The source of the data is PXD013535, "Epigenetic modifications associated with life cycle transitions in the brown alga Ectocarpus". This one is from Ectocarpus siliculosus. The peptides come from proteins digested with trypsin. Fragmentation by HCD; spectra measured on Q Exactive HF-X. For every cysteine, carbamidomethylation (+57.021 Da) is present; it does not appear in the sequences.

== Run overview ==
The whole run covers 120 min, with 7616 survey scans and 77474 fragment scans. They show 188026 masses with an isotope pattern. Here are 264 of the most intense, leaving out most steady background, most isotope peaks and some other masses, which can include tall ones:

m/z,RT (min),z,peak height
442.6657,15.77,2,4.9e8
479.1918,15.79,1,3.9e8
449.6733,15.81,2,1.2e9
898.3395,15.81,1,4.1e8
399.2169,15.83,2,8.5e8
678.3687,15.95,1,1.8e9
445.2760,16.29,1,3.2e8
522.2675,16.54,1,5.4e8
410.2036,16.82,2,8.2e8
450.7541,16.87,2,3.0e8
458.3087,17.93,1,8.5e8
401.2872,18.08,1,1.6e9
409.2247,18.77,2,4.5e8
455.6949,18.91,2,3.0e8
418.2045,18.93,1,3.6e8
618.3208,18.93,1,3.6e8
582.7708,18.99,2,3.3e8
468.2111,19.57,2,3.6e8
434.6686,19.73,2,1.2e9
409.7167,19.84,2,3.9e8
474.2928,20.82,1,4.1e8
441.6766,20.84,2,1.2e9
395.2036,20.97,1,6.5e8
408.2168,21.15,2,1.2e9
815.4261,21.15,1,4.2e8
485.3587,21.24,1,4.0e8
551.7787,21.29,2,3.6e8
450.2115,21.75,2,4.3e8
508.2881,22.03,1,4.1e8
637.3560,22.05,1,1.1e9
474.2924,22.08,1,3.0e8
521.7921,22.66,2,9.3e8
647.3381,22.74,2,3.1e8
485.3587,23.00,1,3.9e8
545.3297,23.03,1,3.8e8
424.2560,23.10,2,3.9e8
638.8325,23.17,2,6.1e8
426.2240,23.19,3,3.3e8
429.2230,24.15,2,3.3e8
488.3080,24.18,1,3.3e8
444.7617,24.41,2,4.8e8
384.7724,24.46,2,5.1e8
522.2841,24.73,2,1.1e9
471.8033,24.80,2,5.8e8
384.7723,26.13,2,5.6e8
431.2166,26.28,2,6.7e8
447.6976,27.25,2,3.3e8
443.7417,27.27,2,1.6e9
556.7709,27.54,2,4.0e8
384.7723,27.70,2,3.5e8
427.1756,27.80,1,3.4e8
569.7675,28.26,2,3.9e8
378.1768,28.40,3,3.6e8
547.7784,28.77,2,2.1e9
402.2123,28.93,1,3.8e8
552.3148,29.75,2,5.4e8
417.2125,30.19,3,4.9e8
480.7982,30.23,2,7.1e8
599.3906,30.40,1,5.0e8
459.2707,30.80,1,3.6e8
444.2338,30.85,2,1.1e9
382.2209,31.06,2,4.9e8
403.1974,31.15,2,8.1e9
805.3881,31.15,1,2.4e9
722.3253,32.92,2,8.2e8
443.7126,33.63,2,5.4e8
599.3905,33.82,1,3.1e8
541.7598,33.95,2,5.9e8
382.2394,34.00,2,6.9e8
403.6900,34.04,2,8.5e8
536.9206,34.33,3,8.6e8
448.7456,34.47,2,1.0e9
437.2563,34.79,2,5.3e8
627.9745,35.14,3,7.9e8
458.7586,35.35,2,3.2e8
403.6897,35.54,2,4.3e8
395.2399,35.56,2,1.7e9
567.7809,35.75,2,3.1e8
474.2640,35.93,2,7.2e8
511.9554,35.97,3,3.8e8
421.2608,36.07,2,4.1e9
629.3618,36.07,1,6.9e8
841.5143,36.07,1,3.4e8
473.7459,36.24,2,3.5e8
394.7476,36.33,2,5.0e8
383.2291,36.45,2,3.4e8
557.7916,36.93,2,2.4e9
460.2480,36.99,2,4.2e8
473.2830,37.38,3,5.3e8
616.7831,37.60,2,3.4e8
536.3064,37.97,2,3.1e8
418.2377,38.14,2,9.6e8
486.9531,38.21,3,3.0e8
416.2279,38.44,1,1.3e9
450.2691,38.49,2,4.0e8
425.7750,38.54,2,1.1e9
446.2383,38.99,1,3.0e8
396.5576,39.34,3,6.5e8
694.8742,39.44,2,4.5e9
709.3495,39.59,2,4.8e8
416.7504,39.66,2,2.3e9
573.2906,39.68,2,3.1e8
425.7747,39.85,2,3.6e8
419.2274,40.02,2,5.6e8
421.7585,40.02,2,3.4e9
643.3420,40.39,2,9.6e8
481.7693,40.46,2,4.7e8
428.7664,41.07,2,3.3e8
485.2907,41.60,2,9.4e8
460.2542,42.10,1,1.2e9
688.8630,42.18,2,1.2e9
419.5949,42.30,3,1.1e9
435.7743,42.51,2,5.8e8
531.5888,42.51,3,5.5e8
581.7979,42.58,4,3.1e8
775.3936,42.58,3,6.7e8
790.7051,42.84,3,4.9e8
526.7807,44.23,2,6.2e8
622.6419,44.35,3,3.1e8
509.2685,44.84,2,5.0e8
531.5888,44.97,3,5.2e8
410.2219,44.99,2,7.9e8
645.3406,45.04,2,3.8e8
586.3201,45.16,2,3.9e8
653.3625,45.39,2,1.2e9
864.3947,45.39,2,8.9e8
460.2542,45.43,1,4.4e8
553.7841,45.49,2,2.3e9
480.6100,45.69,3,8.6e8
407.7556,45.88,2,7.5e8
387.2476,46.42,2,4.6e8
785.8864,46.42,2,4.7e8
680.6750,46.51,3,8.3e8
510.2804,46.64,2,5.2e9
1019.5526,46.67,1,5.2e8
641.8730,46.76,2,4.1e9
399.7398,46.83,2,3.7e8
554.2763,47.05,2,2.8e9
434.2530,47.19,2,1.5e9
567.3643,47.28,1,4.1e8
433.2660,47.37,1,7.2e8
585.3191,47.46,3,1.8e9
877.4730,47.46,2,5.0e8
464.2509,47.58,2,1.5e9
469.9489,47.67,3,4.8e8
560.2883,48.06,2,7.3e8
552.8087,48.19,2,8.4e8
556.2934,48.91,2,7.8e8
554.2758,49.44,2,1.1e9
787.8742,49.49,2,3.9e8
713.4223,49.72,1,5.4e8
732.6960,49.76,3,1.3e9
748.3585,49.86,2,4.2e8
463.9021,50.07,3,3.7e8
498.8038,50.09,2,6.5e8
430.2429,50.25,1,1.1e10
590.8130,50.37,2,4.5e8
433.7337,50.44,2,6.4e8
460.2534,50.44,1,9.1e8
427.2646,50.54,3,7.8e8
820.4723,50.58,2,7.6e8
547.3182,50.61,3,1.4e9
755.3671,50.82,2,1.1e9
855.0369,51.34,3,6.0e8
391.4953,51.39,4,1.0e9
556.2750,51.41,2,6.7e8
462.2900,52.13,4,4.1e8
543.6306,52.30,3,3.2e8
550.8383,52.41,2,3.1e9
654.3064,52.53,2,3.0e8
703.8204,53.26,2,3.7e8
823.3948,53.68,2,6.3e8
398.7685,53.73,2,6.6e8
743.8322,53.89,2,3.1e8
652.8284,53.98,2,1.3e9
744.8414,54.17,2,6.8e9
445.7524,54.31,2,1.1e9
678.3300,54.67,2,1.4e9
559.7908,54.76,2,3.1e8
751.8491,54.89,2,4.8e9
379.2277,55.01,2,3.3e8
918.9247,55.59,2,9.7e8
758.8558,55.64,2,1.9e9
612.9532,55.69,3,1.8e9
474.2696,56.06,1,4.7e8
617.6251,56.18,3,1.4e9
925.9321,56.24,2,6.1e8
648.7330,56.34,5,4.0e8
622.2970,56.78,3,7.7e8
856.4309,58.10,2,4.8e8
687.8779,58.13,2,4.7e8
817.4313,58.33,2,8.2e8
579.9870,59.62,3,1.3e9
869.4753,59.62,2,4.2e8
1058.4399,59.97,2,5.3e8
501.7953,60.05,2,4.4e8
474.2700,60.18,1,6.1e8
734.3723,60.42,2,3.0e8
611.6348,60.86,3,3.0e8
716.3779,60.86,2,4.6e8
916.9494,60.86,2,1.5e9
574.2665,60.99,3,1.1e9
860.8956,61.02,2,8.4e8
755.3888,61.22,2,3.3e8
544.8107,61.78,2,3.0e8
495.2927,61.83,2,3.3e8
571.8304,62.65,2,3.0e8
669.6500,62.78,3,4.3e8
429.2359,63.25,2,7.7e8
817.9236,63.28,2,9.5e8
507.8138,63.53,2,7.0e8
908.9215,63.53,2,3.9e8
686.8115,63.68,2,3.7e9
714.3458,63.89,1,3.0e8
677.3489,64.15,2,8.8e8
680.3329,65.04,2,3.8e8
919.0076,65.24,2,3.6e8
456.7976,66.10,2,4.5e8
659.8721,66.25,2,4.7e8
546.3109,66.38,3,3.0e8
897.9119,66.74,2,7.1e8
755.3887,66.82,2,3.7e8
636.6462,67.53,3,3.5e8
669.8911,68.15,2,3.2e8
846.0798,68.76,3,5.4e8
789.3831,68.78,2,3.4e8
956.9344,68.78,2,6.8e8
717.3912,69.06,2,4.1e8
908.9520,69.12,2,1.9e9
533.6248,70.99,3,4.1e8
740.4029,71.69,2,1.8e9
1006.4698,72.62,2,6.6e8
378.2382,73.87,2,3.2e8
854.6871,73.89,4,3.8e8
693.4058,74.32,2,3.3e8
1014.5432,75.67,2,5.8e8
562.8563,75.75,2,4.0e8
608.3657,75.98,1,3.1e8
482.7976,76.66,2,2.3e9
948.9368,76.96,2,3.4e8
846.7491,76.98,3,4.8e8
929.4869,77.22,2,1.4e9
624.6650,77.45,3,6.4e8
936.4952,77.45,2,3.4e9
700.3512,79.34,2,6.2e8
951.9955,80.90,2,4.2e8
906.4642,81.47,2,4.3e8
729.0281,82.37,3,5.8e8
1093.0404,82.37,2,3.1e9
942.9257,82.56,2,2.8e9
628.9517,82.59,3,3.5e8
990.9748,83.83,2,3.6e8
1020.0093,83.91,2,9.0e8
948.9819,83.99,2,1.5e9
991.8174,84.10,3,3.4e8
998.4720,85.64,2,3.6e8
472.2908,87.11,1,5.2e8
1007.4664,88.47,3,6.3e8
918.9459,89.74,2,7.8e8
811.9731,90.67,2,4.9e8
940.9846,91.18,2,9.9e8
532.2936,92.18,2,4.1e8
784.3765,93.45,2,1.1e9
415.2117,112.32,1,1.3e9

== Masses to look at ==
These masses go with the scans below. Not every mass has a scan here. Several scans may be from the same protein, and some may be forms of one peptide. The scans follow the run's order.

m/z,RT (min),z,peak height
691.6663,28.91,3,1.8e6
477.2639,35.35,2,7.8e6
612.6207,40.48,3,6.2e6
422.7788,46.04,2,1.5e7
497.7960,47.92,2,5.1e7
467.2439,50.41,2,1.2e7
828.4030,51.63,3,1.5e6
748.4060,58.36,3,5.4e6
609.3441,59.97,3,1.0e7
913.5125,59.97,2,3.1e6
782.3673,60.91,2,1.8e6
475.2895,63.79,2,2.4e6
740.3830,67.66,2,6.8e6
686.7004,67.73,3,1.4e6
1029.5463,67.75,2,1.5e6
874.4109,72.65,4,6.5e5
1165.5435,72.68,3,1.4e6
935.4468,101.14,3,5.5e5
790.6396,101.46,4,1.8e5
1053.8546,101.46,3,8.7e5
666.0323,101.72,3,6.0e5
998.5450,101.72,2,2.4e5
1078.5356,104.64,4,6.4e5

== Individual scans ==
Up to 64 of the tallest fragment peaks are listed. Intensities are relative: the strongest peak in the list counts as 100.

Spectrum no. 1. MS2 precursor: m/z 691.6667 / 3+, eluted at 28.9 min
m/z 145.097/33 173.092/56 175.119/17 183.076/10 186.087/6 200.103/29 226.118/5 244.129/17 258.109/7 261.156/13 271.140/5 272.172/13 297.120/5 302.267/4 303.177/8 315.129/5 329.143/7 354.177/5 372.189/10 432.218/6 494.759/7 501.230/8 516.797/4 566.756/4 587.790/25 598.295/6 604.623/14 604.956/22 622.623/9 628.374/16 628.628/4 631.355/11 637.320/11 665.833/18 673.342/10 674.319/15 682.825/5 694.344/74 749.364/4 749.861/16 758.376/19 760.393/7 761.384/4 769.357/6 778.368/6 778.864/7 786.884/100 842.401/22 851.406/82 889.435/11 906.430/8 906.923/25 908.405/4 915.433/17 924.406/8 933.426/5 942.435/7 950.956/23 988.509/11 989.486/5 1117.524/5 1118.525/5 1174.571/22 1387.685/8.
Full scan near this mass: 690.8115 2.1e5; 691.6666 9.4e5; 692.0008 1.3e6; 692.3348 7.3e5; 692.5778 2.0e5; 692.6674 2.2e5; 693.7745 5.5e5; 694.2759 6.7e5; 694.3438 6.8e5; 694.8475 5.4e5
Assignments:
ion	m/z
a2	145.097
b2	173.092
y1	175.119
internal GQ	186.087
internal AQ	200.103
b3-H2O	226.118
b3	244.129
internal QE	258.109
internal AAQ	271.140
internal QEG-H2O	297.120
y3	303.177
internal QEG	315.129
internal AQE	329.143
b4-H2O	354.177
b4	372.189
y4	432.218
y9++	494.759
b5	501.230
y11++	587.790
y6	631.355
y12++	637.320
y13++	665.833
y14++	694.344
y15-H2O++	749.364
y15-NH3++	749.861
y15++	758.376
y7	760.393
y16-NH3++	778.368
y16-NH3++ M+1	778.864
y16++	786.884
y17-H2O++	842.401
y17++	851.406
y8	889.435
y18-H2O++	906.430
y18-NH3++	906.923
y18++	915.433
y19-NH3++	942.435
y19++	950.956
y9	988.509
y11	1174.571
y14	1387.685
Peptide call: TAAQEGQGGVGEVEEGK(+14.02)EAGR, very likely, 85%; alternatively something unlisted, long shot, 15%
From: Golgi to ER traffic protein 4 (Esi_0115_0033, D7FHY1)

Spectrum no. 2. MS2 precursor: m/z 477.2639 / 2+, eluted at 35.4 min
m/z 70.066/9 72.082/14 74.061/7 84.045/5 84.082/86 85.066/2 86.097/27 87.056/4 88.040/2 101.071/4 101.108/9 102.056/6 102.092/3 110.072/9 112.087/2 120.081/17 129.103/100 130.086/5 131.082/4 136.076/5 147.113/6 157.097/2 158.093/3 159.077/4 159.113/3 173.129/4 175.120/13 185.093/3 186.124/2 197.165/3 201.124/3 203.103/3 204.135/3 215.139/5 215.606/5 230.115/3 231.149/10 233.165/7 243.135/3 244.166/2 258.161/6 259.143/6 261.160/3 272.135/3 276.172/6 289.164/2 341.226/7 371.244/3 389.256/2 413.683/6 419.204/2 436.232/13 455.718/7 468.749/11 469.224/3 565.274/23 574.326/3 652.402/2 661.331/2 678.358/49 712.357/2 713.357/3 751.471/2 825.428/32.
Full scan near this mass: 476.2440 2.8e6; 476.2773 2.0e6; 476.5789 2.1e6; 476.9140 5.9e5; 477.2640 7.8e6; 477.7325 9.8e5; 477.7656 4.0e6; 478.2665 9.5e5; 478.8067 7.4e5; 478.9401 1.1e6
Assignments:
ion	m/z
Imm-E-H2O	84.045
Imm-K-NH3	84.082
Imm-L/I	86.097
Imm-N	87.056
a1	101.108
Imm-E	102.056
Imm-R-NH3	112.087
Imm-F	120.081
y1-NH3	158.093
y1	175.120
b2-H2O	258.161
b2-NH3	259.143
y2-NH3	272.135
b2	276.172
y2	289.164
b3-H2O	371.244
b3	389.256
y3-NH3	419.204
y3	436.232
p-NH3++	468.749
y4	565.274
y5-NH3	661.331
y5	678.358
y6	825.428
Peptide call: KFIEFNR, near certain, 99%
From: 50S ribosomal protein L21 (rpl21_1, D1J6Z3)

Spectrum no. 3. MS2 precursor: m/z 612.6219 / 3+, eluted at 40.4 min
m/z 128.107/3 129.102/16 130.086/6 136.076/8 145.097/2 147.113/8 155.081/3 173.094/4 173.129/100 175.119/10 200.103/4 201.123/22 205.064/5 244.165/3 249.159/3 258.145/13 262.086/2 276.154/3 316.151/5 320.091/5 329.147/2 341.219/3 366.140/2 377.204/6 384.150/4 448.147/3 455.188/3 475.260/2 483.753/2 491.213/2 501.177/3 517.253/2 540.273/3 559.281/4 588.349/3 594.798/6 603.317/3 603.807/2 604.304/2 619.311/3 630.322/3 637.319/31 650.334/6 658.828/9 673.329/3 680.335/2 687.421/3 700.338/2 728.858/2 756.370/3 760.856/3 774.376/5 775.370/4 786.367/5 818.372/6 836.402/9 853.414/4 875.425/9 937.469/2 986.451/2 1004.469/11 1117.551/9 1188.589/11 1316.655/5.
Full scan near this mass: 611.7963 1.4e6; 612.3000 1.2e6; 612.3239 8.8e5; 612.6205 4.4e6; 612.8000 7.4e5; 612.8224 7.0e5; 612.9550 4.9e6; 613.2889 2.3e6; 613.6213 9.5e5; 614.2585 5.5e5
Assignments:
ion	m/z
y1-H2O	129.102
y1-NH3	130.086
Imm-Y	136.076
y1	147.113
a2	173.129
internal GAA	200.103
b2	201.123
internal GM(+15.99)	205.064
y2-H2O	258.145
internal GM(+15.99)G	262.086
y2	276.154
b3	316.151
internal DGM(+15.99)	320.091
y3	377.204
internal PYTE	491.213
y9++	559.281
y10++	594.798
y5-H2O	619.311
y11++	630.322
y5	637.319
y12++	658.828
y14-CH4SO++	728.858
y6-H2O	756.370
y14++	760.856
y6	774.376
y15-CH4SO++	786.367
y15++	818.372
y7	875.425
y8-H2O	986.451
y8	1004.469
y9	1117.551
y10	1188.589
y12	1316.655
Peptide call: SLDGM(+15.99)GAALETHPYTEK, near certain, 99%
From: Gamma carbonic anhydrase (Esi_0011_0163, D8LCQ8)

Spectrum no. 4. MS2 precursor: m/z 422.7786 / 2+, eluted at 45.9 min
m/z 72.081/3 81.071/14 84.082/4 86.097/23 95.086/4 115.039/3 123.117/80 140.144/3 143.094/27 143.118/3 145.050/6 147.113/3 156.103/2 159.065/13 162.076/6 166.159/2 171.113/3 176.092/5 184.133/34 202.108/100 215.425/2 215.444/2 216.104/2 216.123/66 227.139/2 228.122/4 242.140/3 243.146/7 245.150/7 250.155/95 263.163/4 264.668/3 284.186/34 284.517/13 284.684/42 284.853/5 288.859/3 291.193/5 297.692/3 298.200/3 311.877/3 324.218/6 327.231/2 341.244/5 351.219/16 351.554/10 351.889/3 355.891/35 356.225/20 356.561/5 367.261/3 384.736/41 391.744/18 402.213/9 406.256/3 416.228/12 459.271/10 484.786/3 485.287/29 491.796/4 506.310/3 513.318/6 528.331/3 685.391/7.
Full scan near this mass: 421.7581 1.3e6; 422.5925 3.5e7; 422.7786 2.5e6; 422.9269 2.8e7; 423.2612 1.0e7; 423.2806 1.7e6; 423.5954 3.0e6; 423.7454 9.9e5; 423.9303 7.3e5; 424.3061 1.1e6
Assignments: no assignments
Peptide call: not identified

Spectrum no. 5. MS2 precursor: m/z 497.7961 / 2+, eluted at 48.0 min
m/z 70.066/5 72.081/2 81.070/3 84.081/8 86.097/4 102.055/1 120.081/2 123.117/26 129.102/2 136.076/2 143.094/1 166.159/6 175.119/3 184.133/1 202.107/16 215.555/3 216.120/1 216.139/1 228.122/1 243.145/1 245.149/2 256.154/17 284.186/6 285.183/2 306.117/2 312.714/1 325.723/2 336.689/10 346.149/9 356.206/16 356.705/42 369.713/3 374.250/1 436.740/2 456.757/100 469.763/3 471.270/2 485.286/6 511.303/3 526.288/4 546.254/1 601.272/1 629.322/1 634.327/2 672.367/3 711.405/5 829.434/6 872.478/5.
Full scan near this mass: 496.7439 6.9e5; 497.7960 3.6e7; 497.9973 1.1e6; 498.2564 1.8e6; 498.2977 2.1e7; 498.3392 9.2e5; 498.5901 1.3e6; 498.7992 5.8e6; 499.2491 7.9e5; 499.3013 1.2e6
Assignments: no assignments
Peptide call: unknown

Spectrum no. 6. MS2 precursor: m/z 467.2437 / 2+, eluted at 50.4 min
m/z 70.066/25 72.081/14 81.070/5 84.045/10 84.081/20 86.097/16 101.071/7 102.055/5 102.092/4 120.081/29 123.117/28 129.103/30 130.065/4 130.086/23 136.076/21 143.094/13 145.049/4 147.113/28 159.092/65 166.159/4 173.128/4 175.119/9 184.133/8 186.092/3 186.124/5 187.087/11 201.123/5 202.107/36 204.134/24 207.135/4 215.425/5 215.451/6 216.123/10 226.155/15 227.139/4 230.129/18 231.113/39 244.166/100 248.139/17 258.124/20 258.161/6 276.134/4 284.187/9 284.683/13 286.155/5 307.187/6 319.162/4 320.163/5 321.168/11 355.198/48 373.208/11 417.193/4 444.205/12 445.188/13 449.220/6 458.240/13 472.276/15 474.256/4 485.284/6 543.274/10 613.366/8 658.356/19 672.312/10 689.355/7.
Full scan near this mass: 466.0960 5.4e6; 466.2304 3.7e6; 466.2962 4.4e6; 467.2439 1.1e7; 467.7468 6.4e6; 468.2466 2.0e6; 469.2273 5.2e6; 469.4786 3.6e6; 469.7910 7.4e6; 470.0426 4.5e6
Assignments:
ion	m/z
Imm-P	70.066
Imm-V	72.081
Imm-E-H2O	84.045
Imm-K-NH3	84.081
a1	101.071
Imm-E	102.055
Imm-F	120.081
y1-H2O	129.103
y1-NH3	130.086
y1	147.113
Imm-W	159.092
y2-H2O	226.155
y2-NH3	227.139
y2	244.166
a2	248.139
b2-H2O	258.124
internal WV-CO	258.161
b2	276.134
internal WV	286.155
y5-NH3++	321.168
y3-H2O	355.198
y3	373.208
b3-H2O	444.205
b3-NH3	445.188
p-H2O++	458.240
y4	472.276
b4-H2O	543.274
y5	658.356
b5-H2O	672.312
Peptide call: QFWVEPK, very likely, 95%
From: 50S ribosomal protein L21 (rpl21_1, D1J6Z3)

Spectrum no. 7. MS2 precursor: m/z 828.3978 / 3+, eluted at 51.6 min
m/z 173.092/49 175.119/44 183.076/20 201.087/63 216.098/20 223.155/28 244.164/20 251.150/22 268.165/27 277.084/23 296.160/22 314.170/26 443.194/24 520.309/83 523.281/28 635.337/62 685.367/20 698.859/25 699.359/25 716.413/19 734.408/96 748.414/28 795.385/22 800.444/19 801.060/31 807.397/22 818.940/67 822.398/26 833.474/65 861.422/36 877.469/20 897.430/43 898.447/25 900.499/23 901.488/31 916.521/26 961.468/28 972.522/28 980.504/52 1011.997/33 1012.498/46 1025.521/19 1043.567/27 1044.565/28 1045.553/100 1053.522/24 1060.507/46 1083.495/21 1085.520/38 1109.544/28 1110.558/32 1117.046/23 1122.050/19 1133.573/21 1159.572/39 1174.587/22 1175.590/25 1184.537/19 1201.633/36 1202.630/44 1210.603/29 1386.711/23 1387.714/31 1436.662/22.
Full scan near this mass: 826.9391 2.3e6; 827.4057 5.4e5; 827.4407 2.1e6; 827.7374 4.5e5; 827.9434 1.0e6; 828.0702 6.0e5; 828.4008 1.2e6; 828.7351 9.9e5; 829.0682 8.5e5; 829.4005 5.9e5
Assignments: no assignments
Peptide call: no confident match

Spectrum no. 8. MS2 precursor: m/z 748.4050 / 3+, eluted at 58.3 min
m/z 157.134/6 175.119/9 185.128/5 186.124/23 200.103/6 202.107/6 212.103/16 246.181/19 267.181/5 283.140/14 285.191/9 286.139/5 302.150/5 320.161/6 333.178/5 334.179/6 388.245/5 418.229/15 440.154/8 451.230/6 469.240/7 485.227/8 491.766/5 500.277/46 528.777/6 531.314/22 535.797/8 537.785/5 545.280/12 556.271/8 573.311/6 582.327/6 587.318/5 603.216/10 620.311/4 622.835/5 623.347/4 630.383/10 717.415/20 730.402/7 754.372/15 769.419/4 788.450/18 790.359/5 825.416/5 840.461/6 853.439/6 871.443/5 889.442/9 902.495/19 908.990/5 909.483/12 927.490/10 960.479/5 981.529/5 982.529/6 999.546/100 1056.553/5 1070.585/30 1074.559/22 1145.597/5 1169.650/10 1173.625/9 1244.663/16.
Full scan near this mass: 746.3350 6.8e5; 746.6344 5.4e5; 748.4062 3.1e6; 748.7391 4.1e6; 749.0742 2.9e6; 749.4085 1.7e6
Assignments:
ion	m/z
b2	186.124
internal AQ	200.103
internal PN	212.103
y2	246.181
b3-H2O	267.181
internal APN	283.140
b3	285.191
internal PST	286.139
y4	418.229
internal PNASV	469.240
y10-NH3++	491.766
y10++	500.277
b11-H2O++	528.777
y5	531.314
y11++	535.797
b11++	537.785
internal PSTAQA	556.271
internal PNASVI	582.327
b12++	587.318
b13++	622.835
b7-H2O	623.347
y6	630.383
y7	717.415
b8	769.419
y8	788.450
b9	840.461
y9	902.495
b10-H2O	909.483
b10	927.490
y10-H2O	981.529
y10-NH3	982.529
y10	999.546
b11-H2O	1056.553
y11	1070.585
b11	1074.559
y12	1169.650
b12	1173.625
b13	1244.663
Peptide call: GKVPSTAQASFVAPNASVIGDVK, near certain, 99%
From: Gamma carbonic anhydrase (Esi_0011_0163, D8LCQ8)

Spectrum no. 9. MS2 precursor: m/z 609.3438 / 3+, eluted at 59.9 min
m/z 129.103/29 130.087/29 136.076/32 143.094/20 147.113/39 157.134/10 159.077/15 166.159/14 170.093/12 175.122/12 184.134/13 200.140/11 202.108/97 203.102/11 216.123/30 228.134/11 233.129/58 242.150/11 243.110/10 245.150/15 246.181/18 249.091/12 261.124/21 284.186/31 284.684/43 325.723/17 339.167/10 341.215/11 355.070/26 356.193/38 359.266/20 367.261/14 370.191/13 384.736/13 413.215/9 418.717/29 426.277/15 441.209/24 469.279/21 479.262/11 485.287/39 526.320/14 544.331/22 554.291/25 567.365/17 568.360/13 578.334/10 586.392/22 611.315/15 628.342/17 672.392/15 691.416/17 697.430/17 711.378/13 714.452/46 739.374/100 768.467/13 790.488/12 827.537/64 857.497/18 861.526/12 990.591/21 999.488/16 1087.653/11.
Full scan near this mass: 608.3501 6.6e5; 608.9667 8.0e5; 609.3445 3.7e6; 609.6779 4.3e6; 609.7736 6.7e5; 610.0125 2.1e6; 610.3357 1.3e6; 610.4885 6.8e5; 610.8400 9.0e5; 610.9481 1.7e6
Assignments:
ion	m/z
y1-H2O	129.103
y1-NH3	130.087
Imm-Y	136.076
y1	147.113
b2	203.102
y2	246.181
internal LQN	356.193
y3	359.266
b7++	370.191
a4	413.215
b8++	418.717
b4	441.209
internal LQNI	469.279
y9++	544.331
b5	554.291
y5	586.392
b6	611.315
y6-NH3	697.430
a7	711.378
y6	714.452
b7	739.374
y7	827.537
y8	990.591
b9	999.488
y9	1087.653
Peptide call: TTTHIGQPYLQNILVK, near certain, 99%
From: 50S ribosomal protein L21 (rpl21_1, D1J6Z3)

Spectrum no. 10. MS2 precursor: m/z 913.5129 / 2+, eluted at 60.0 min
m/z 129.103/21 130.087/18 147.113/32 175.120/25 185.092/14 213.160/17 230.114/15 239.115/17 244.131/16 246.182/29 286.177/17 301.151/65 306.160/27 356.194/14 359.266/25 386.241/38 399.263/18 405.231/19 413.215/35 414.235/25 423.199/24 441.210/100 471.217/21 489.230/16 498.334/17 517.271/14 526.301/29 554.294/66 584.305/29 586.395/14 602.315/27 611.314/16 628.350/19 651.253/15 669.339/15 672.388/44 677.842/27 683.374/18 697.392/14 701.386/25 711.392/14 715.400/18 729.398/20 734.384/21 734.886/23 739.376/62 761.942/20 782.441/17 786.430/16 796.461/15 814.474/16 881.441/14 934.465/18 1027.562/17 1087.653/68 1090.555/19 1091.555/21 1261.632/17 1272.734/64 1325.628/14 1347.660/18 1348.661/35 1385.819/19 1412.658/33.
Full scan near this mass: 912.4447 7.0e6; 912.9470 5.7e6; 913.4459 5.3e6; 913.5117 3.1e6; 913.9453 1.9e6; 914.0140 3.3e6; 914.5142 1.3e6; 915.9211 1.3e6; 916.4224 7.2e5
Same neutral mass as scan 9, in a different charge state and at about the same time. The peaks in common include scan 9's b5, b6, b7, y1, y2, y3, y5 and y9.
Assignments:
ion	m/z
y1-H2O	129.103
y1-NH3	130.087
y1	147.113
b2-H2O	185.092
y2	246.182
internal LQN	356.194
y3	359.266
a4	413.215
b4-H2O	423.199
b4	441.210
a5	526.301
b5	554.294
y5	586.395
b6	611.314
b12++	677.842
internal PYLQNI	729.398
b13++	734.384
b13++ M+1	734.886
b7	739.376
y13++	761.942
y9	1087.653
y11	1272.734
y12	1385.819
Peptide call: TTTHIGQPYLQNILVK, near certain, 99%
From: 50S ribosomal protein L21 (rpl21_1, D1J6Z3)
Apparently also in the isolation window: SGVGISSM(+15.99)GVM(+15.99)NPGLVMR, 2+, precursor 912.44. Ions: y1 175.120, b3 244.131, b4 301.151, y2 306.160, y3 405.231, b5 414.235, y6 672.388, y7 786.430

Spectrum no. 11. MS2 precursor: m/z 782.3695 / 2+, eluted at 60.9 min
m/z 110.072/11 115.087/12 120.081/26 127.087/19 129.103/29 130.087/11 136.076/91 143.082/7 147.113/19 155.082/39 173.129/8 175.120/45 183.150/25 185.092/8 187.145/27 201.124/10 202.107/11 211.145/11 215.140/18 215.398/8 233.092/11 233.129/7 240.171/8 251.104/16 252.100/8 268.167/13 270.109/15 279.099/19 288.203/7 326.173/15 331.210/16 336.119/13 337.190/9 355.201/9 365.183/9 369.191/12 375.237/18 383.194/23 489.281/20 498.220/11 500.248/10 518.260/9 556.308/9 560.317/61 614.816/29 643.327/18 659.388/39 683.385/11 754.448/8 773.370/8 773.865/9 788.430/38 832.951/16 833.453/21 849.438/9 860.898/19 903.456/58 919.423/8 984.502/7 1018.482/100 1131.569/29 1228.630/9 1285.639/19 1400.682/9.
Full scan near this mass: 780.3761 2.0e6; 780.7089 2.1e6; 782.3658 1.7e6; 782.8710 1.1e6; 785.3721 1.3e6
Assignments: no assignments
Peptide call: unknown

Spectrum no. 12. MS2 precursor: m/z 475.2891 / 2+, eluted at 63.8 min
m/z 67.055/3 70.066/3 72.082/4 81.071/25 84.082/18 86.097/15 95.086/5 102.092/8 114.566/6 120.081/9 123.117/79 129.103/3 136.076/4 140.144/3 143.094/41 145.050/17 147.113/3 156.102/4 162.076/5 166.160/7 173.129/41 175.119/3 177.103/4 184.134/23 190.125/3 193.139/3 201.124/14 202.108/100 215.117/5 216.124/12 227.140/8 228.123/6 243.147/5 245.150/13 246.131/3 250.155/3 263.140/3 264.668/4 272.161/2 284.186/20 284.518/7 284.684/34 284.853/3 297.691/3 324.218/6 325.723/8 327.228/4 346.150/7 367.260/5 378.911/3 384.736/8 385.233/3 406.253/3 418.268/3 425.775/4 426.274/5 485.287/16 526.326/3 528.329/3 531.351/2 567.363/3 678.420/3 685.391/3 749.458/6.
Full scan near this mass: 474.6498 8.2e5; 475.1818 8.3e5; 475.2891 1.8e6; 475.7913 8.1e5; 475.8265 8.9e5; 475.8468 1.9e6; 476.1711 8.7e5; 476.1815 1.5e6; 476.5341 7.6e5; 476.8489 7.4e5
Assignments:
ion	m/z
Imm-V	72.082
Imm-K-NH3	84.082
Imm-L/I	86.097
Imm-F	120.081
y1-H2O	129.103
y1	147.113
a2	173.129
b2	201.124
b3	272.161
y4	418.268
y5	531.351
y6	678.420
y7	749.458
Peptide call: SLAFLTAVK, near certain, 99%
From: Bcs1 aaa-type ATPase, putative (Esi_0002_0194, D7FQ70)

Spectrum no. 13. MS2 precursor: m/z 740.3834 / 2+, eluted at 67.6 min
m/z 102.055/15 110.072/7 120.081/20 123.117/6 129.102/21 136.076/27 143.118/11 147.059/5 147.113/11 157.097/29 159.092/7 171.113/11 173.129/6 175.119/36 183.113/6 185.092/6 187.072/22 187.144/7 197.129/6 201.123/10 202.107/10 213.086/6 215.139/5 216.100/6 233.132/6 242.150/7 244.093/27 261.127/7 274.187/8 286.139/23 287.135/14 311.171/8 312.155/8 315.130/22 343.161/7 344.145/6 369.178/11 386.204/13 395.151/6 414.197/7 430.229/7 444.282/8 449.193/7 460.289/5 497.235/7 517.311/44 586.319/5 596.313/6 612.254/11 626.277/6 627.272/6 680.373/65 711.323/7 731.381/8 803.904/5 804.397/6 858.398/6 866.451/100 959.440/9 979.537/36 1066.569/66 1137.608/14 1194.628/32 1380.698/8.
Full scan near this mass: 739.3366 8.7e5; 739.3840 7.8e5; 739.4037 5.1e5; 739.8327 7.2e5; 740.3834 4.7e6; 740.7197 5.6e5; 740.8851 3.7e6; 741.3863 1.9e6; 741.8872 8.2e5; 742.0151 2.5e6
Assignments:
ion	m/z
Imm-E	102.055
a2	129.102
Imm-Y	136.076
b2	157.097
Imm-W	159.092
internal SL-CO	173.129
y1	175.119
internal SL-H2O	183.113
internal GE	187.072
internal SL	201.123
internal GAS	216.100
internal GEG	244.093
y2	274.187
b3	286.139
internal GEGA	315.130
b4	343.161
a5	386.204
b5	414.197
y4	460.289
y5	517.311
y6	680.373
p-H2O++	731.381
y7	866.451
y8	979.537
y9	1066.569
y10	1137.608
y11	1194.628
y13	1380.698
Peptide call: VGEGASLWYGSVVR, near certain, 99%
From: Gamma carbonic anhydrase (Esi_0011_0163, D8LCQ8)

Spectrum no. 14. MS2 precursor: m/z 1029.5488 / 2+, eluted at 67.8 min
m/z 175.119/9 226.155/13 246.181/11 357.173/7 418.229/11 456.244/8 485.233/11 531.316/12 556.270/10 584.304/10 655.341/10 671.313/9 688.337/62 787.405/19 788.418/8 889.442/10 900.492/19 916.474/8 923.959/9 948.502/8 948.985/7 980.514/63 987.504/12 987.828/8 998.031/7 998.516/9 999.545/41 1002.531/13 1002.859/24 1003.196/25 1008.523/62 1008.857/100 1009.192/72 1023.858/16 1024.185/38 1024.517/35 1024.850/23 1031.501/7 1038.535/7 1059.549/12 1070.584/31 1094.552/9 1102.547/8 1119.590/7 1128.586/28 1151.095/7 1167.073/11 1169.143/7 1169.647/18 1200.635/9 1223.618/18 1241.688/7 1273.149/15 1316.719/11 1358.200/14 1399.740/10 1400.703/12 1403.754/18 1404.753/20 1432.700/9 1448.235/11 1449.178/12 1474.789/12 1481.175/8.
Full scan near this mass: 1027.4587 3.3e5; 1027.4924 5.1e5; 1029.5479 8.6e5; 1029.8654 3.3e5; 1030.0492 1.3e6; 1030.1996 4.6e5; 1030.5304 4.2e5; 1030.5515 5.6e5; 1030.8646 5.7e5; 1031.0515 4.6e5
Relative to scan 8, the neutral mass is about 185.11 Da lighter. The peaks in common include scan 8's y2, y4, y5, y10, y11 and y12. Shifted by that mass: scan 8's b8 to 584.304 (b6 here), b9 to 655.341 (b7 here), b11 to 889.442 (b9 here), b13 to 1059.549 (b11 here).
Assignments:
ion	m/z
y2	246.181
y4	418.229
b5	456.244
y5	531.316
b6	584.304
b7	655.341
b9	889.442
y10	999.545
b11	1059.549
y11	1070.584
y12	1169.647
y13	1316.719
y14	1403.754
y15	1474.789
Peptide call: VPSTAQASFVAPNASVIGDVK, near certain, 99%
From: Gamma carbonic anhydrase (Esi_0011_0163, D8LCQ8)
Apparently also in the isolation window: KPM(+15.99)GLVLEEDERGNVYIVEIVPGSNASR, 3+, precursor 1029.86. Ions: y1 175.119, b2 226.155, y7 688.337, y8 787.405, y9 900.492, y12 1241.688, y13 1404.753

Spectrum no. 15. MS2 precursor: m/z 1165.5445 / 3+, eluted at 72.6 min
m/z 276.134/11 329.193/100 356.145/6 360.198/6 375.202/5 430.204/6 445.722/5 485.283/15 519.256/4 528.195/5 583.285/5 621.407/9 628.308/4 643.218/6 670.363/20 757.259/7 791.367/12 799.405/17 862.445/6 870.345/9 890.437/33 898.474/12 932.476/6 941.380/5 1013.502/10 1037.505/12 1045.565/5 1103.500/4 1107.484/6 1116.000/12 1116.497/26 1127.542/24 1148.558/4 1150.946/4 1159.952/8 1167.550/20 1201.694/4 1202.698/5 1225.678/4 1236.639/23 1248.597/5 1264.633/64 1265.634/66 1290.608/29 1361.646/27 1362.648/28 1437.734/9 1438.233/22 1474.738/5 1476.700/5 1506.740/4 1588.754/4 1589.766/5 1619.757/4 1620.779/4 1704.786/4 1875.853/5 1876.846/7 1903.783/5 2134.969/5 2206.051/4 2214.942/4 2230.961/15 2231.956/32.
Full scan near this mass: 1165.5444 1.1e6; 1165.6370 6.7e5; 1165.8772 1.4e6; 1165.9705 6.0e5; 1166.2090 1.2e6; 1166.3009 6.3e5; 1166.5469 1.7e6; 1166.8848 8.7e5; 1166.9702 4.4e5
Assignments:
ion	m/z
internal FQ	276.134
y3	329.193
internal PEE	356.145
internal VFQ	375.202
b4	430.204
b8++	445.722
y5	485.283
b9++	519.256
internal PEEGD	528.195
b10++	583.285
b6	628.308
internal PEEGDD	643.218
y7	670.363
b7	791.367
y8	799.405
a8	862.445
b8	890.437
y9	898.474
y10	1013.502
b9	1037.505
y21-NH3++	1107.484
y21++	1116.000
y21++ M+1	1116.497
y11	1127.542
a11	1236.639
b11	1264.633
b11 M+1	1265.634
y12	1290.608
y13	1361.646
y13 M+1	1362.648
y14	1474.738
b14	1619.757
y18	1875.853
y18 M+1	1876.846
Peptide call: ASRDPTYVFQVPEEGDDNLAYNDVEGQGVPGR, near certain, 99%
From: Gamma carbonic anhydrase (Esi_0011_0163, D8LCQ8)

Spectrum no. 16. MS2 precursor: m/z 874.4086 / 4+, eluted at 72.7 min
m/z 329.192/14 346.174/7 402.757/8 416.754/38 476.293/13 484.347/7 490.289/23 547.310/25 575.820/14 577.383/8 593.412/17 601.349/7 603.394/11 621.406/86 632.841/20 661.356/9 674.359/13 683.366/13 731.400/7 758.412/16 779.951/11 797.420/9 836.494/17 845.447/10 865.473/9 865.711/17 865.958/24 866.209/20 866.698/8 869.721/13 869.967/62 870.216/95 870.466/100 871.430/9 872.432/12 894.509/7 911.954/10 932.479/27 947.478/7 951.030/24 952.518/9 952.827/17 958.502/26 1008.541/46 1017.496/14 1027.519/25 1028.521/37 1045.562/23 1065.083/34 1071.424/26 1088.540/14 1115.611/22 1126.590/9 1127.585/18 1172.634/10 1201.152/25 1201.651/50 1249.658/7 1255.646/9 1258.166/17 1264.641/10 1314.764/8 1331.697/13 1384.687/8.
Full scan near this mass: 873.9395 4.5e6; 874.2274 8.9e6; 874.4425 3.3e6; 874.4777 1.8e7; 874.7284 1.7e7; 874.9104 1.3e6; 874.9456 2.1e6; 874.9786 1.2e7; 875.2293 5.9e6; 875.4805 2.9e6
Assignments:
ion	m/z
y3	329.192
b8-H2O	872.432
b11	1264.641
Peptide call: ASRDPTYVFQVPEEGDDNLAYNDVEGQGVPGR, toss-up, 50%; alternatively something unlisted, toss-up, 50%
From: Gamma carbonic anhydrase (Esi_0011_0163, D8LCQ8), if the peptide is right

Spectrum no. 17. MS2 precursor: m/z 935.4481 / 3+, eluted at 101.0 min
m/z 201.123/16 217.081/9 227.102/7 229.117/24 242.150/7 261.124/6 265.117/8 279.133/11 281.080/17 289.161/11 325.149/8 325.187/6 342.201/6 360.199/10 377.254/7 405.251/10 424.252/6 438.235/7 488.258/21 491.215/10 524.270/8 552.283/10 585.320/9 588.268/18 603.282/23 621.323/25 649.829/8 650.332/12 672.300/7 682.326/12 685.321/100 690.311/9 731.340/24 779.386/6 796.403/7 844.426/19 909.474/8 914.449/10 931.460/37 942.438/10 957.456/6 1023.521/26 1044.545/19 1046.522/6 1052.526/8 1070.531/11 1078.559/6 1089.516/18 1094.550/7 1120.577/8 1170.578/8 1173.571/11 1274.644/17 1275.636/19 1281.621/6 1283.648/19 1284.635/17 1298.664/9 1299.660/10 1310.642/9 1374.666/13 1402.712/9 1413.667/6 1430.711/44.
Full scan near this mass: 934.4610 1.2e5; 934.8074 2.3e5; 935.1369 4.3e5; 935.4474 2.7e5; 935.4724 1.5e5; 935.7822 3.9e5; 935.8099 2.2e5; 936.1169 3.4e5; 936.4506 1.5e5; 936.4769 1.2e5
Assignments: no assignments
Peptide call: none found
Some peaks fit a peptide that may have been co-isolated: VAATVGQGGDTLVEMVTELSLQDGAAGGR, 3+, precursor 934.80. Ions: b3 242.150, y3 289.161, y4 360.199, y6 488.258, y7 603.282, y8 731.340, y9 844.426, y10 931.460, y11 1044.545, b14 1298.664

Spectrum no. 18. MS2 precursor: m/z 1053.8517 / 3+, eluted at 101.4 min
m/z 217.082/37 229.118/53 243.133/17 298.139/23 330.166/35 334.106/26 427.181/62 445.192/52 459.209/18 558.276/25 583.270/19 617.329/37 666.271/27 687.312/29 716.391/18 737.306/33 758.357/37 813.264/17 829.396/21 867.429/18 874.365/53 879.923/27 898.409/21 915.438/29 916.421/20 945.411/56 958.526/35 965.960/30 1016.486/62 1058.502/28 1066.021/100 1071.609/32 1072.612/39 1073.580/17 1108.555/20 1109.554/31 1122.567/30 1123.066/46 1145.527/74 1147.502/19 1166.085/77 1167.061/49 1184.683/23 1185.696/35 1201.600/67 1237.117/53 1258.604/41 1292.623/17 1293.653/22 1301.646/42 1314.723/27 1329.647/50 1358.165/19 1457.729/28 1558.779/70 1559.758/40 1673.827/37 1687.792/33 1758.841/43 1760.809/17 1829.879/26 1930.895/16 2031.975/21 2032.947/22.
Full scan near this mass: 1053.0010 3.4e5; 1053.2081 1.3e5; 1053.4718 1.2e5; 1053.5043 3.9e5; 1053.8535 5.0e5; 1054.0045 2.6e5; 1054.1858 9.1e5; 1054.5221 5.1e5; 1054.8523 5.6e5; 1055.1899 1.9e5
Assignments:
ion	m/z
internal SE	217.082
b2	229.118
internal EL	243.133
b3-H2O	298.139
internal ISE	330.166
b4-H2O	427.181
b4	445.192
internal SELE	459.209
b5	558.276
y5	666.271
b6	687.312
y6	737.306
b7	758.357
b8	829.396
y7	874.365
y16++	879.923
b9-H2O	898.409
y17++	915.438
b9	916.421
y8	945.411
y18++	965.960
y19++	1016.486
y9	1058.502
y20++	1066.021
y21++	1122.567
y21++ M+1	1123.066
y10	1145.527
y22++	1166.085
y23++	1201.600
y24++	1237.117
y11	1258.604
y25-H2O++	1292.623
y25++	1301.646
y12	1329.647
y26++	1358.165
y13	1457.729
y14	1558.779
y15	1687.792
y16	1758.841
y17	1829.879
y18	1930.895
y19	2031.975
Peptide call: DISELEAASIVTTAAETQALSLAHASECE(+14.02)K, toss-up, 40%; alternatively DISELEAASIVTTAAETQALSLAHASE(+14.02)CEK, toss-up, 40%; alternatively DISELEAASIVTTAAETQALSLAHASECEK(+14.02), long shot, 10%
The site of the modification is ambiguous.
From: Gamma carbonic anhydrase (Esi_0011_0163, D8LCQ8)

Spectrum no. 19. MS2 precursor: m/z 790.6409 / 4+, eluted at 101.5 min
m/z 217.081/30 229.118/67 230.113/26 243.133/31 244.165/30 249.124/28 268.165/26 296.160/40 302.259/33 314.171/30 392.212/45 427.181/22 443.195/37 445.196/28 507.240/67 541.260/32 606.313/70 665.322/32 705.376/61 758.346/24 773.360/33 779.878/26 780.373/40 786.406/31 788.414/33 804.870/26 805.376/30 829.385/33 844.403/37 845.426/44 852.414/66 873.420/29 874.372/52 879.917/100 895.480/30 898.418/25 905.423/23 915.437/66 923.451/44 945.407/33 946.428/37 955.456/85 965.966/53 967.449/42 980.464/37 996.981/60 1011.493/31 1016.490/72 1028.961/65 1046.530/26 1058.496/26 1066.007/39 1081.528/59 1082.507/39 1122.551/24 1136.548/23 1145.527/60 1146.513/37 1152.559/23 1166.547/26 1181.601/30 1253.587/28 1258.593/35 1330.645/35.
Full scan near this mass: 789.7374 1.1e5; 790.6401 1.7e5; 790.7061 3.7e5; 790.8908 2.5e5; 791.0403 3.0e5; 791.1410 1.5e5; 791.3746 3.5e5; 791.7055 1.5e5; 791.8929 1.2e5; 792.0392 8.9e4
Assignments:
ion	m/z
b2	229.118
internal AAS	230.113
internal LEA-H2O	296.160
internal LEA	314.171
b4-H2O	427.181
b4	445.196
y12++	665.322
b7	758.346
y14++	779.878
y14++ M+1	780.373
b8	829.385
y15++	844.403
y7	874.372
y16++	879.917
b9-H2O	898.418
y17++	915.437
y8	945.407
y18++	965.966
b10-H2O	1011.493
y19++	1016.490
y9	1058.496
y20++	1066.007
y21++	1122.551
y10	1145.527
y11	1258.593
Peptide call: DISELEAASIVTTAAETQALSLAHASECE(+14.02)K, toss-up, 40%; alternatively DISELEAASIVTTAAETQALSLAHASE(+14.02)CEK, toss-up, 40%; alternatively DISELEAASIVTTAAETQALSLAHASECEK(+14.02), long shot, 10%; alternatively something unlisted, long shot, 10%
The site of the modification is ambiguous.
From: Gamma carbonic anhydrase (Esi_0011_0163, D8LCQ8)

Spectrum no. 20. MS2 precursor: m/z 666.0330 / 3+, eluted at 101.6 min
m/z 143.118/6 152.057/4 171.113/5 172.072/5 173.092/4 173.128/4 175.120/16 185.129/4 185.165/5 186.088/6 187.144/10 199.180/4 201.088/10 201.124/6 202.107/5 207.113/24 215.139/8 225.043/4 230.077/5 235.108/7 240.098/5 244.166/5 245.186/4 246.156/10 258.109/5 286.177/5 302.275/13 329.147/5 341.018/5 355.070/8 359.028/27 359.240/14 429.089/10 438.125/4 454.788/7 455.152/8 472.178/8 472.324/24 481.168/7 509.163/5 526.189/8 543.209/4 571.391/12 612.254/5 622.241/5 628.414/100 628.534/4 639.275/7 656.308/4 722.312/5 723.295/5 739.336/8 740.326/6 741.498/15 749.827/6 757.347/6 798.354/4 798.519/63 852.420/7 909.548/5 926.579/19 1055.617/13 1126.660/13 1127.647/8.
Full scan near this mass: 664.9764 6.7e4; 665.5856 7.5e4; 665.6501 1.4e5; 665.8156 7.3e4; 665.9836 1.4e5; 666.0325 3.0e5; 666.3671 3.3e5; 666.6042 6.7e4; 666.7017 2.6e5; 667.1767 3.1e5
Assignments:
ion	m/z
internal GI-CO	143.118
internal GI	171.113
b2	172.072
internal AE-CO	173.092
y1	175.120
internal AL	185.129
internal NA	186.088
internal LT-CO	187.144
internal AE	201.088
internal LT	215.139
internal ND	230.077
internal EQ-H2O	240.098
y2	246.156
internal EQ	258.109
internal ALT	286.177
internal AEQ	329.147
y3	359.240
b5-NH3	455.152
b5	472.178
y4	472.324
b6-NH3	526.189
y5	571.391
y6	628.414
b7-NH3	639.275
b8-H2O	739.336
b8-NH3	740.326
y7	741.498
b8	757.347
y8	798.519
b9-H2O	852.420
y9-NH3	909.548
y9	926.579
y10	1055.617
y11	1126.660
Peptide call: GNDNAALTIAEQGIGVLLAR, near certain, 99%
From: Golgi to ER traffic protein 4 (Esi_0115_0033, D7FHY1)

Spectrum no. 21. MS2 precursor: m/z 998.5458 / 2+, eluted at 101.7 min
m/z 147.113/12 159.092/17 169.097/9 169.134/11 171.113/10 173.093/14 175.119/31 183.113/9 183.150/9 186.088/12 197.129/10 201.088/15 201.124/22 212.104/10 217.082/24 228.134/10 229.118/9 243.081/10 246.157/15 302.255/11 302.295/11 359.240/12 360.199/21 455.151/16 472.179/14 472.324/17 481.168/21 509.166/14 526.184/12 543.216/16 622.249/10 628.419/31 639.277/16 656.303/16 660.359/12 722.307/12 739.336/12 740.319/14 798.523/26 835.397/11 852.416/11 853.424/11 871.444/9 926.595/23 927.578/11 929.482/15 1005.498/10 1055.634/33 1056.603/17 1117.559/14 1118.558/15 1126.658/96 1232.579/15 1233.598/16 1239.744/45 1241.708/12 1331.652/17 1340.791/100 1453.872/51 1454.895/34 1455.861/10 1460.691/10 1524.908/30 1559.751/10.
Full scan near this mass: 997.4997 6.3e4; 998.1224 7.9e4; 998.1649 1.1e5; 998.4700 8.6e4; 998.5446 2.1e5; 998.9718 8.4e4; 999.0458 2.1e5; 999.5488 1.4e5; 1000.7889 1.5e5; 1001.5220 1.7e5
The same neutral mass as scan 20, in a different charge state and at about the same time. Recurring here: scan 20's b5, y1, y2, y3, y4, y6, y8 and y11.
Assignments:
ion	m/z
internal GI	171.113
internal AE-CO	173.093
y1	175.119
internal NA	186.088
internal AE	201.088
internal GIG	228.134
y2	246.157
y3	359.240
b5-NH3	455.151
b5	472.179
y4	472.324
b6	543.216
y6	628.419
b7-NH3	639.277
b7	656.303
b8-H2O	739.336
b8-NH3	740.319
y8	798.523
b9-H2O	852.416
b9-H2O M+1	853.424
y11	1126.658
y12	1239.744
y13	1340.791
y14	1453.872
y15	1524.908
Peptide call: GNDNAALTIAEQGIGVLLAR, near certain, 99%
From: Golgi to ER traffic protein 4 (Esi_0115_0033, D7FHY1)

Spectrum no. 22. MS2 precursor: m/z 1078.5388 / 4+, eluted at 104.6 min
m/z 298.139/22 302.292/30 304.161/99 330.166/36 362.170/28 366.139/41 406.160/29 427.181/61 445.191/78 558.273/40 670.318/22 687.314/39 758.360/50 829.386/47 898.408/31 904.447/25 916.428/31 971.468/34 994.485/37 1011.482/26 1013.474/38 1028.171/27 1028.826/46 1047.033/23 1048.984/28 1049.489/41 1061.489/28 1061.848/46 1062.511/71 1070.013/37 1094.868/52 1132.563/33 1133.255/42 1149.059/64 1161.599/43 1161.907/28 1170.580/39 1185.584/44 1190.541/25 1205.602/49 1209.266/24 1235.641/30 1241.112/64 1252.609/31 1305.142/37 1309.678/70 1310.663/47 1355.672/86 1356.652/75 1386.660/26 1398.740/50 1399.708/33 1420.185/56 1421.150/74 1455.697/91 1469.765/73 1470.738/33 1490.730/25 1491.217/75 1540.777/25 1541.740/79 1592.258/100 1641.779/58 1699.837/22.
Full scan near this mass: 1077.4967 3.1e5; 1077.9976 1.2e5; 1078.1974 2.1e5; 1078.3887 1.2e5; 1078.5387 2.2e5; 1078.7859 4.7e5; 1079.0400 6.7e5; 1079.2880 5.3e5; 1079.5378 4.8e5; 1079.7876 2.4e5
Assignments:
ion	m/z
b3-H2O	298.139
y2	304.161
internal ISE	330.166
b4-H2O	427.181
b4	445.191
b5	558.273
b6	687.314
b7	758.360
b8	829.386
b9-H2O	898.408
b9	916.428
y27+++	994.485
b10-H2O	1011.482
y17++	1013.474
y28+++	1028.171
y18++	1048.984
y18++ M+1	1049.489
y29+++	1061.848
y30+++	1094.868
y31+++	1132.563
y20++	1149.059
y32+++	1161.599
y10	1170.580
y21++	1205.602
y22++	1241.112
y23++	1305.142
b27++	1355.672
y25++	1420.185
y26++	1455.697
y27++	1491.217
y28++	1541.740
y29++	1592.258
y30++	1641.779
Peptide call: DISELEAASIVTTAAETQALSLAHASECEK(+14.02)GPLEIELDER, toss-up, 40%; alternatively DISELEAASIVTTAAETQALSLAHASECE(+14.02)KGPLEIELDER, long shot, 20%; alternatively DISELEAASIVTTAAETQALSLAHASE(+14.02)CEKGPLEIELDER, long shot, 20%; alternatively something unlisted, long shot, 20%
The site of the modification is ambiguous.
From: Gamma carbonic anhydrase (Esi_0011_0163, D8LCQ8), if the peptide is right

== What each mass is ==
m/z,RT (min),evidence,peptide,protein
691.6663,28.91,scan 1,TAAQEGQGGVGEVEEGK(+14.02)EAGR,Golgi to ER traffic protein 4 (D7FHY1)
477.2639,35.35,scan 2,KFIEFNR,50S ribosomal protein L21 (D1J6Z3)
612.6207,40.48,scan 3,SLDGM(+15.99)GAALETHPYTEK,Gamma carbonic anhydrase (D8LCQ8)
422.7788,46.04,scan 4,unassigned,-
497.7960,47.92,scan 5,unassigned,-
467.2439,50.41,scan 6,QFWVEPK,50S ribosomal protein L21 (D1J6Z3)
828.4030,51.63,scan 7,unassigned,-
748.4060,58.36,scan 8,GKVPSTAQASFVAPNASVIGDVK,Gamma carbonic anhydrase (D8LCQ8)
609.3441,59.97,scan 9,TTTHIGQPYLQNILVK,50S ribosomal protein L21 (D1J6Z3)
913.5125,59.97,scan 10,TTTHIGQPYLQNILVK,50S ribosomal protein L21 (D1J6Z3)
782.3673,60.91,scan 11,unassigned,-
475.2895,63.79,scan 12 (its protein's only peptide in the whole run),SLAFLTAVK,"Bcs1 aaa-type ATPase, putative (D7FQ70) (rests on one peptide)"
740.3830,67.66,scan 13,VGEGASLWYGSVVR,Gamma carbonic anhydrase (D8LCQ8)
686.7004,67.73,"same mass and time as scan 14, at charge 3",VPSTAQASFVAPNASVIGDVK,Gamma carbonic anhydrase (D8LCQ8)
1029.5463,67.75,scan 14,VPSTAQASFVAPNASVIGDVK,Gamma carbonic anhydrase (D8LCQ8)
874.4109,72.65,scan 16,ASRDPTYVFQVPEEGDDNLAYNDVEGQGVPGR (uncertain),"Gamma carbonic anhydrase (D8LCQ8), if the peptide is right"
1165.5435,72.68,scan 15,ASRDPTYVFQVPEEGDDNLAYNDVEGQGVPGR,Gamma carbonic anhydrase (D8LCQ8)
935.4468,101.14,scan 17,unassigned,-
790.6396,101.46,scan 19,DISELEAASIVTTAAETQALSLAHASECE(+14.02)K (site uncertain),Gamma carbonic anhydrase (D8LCQ8)
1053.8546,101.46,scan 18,DISELEAASIVTTAAETQALSLAHASECE(+14.02)K (site uncertain),Gamma carbonic anhydrase (D8LCQ8)
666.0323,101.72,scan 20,GNDNAALTIAEQGIGVLLAR,Golgi to ER traffic protein 4 (D7FHY1)
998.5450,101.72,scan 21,GNDNAALTIAEQGIGVLLAR,Golgi to ER traffic protein 4 (D7FHY1)
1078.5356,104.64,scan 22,DISELEAASIVTTAAETQALSLAHASECEK(+14.02)GPLEIELDER (only a guess),"Gamma carbonic anhydrase (D8LCQ8), if the peptide is right"

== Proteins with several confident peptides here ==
- Scans 1, 20 and 21: 2 peptides of Golgi to ER traffic protein 4 (Esi_0115_0033, D7FHY1). These scans cover residues 47-66 and 121-141 of its 328 residues.
- Scans 2, 6, 9 and 10: 3 peptides of 50S ribosomal protein L21 (rpl21_1, D1J6Z3). These scans cover residues 12-25 and 46-61 of its 103 residues.
- Scans 3, 8, 13, 14, 15, 18 and 19: 6 peptides of Gamma carbonic anhydrase (Esi_0011_0163, D8LCQ8). These scans cover residues 19-35, 47-83, 185-214 and 230-261 of its 304 residues. Scans 16 and 22 may belong here too.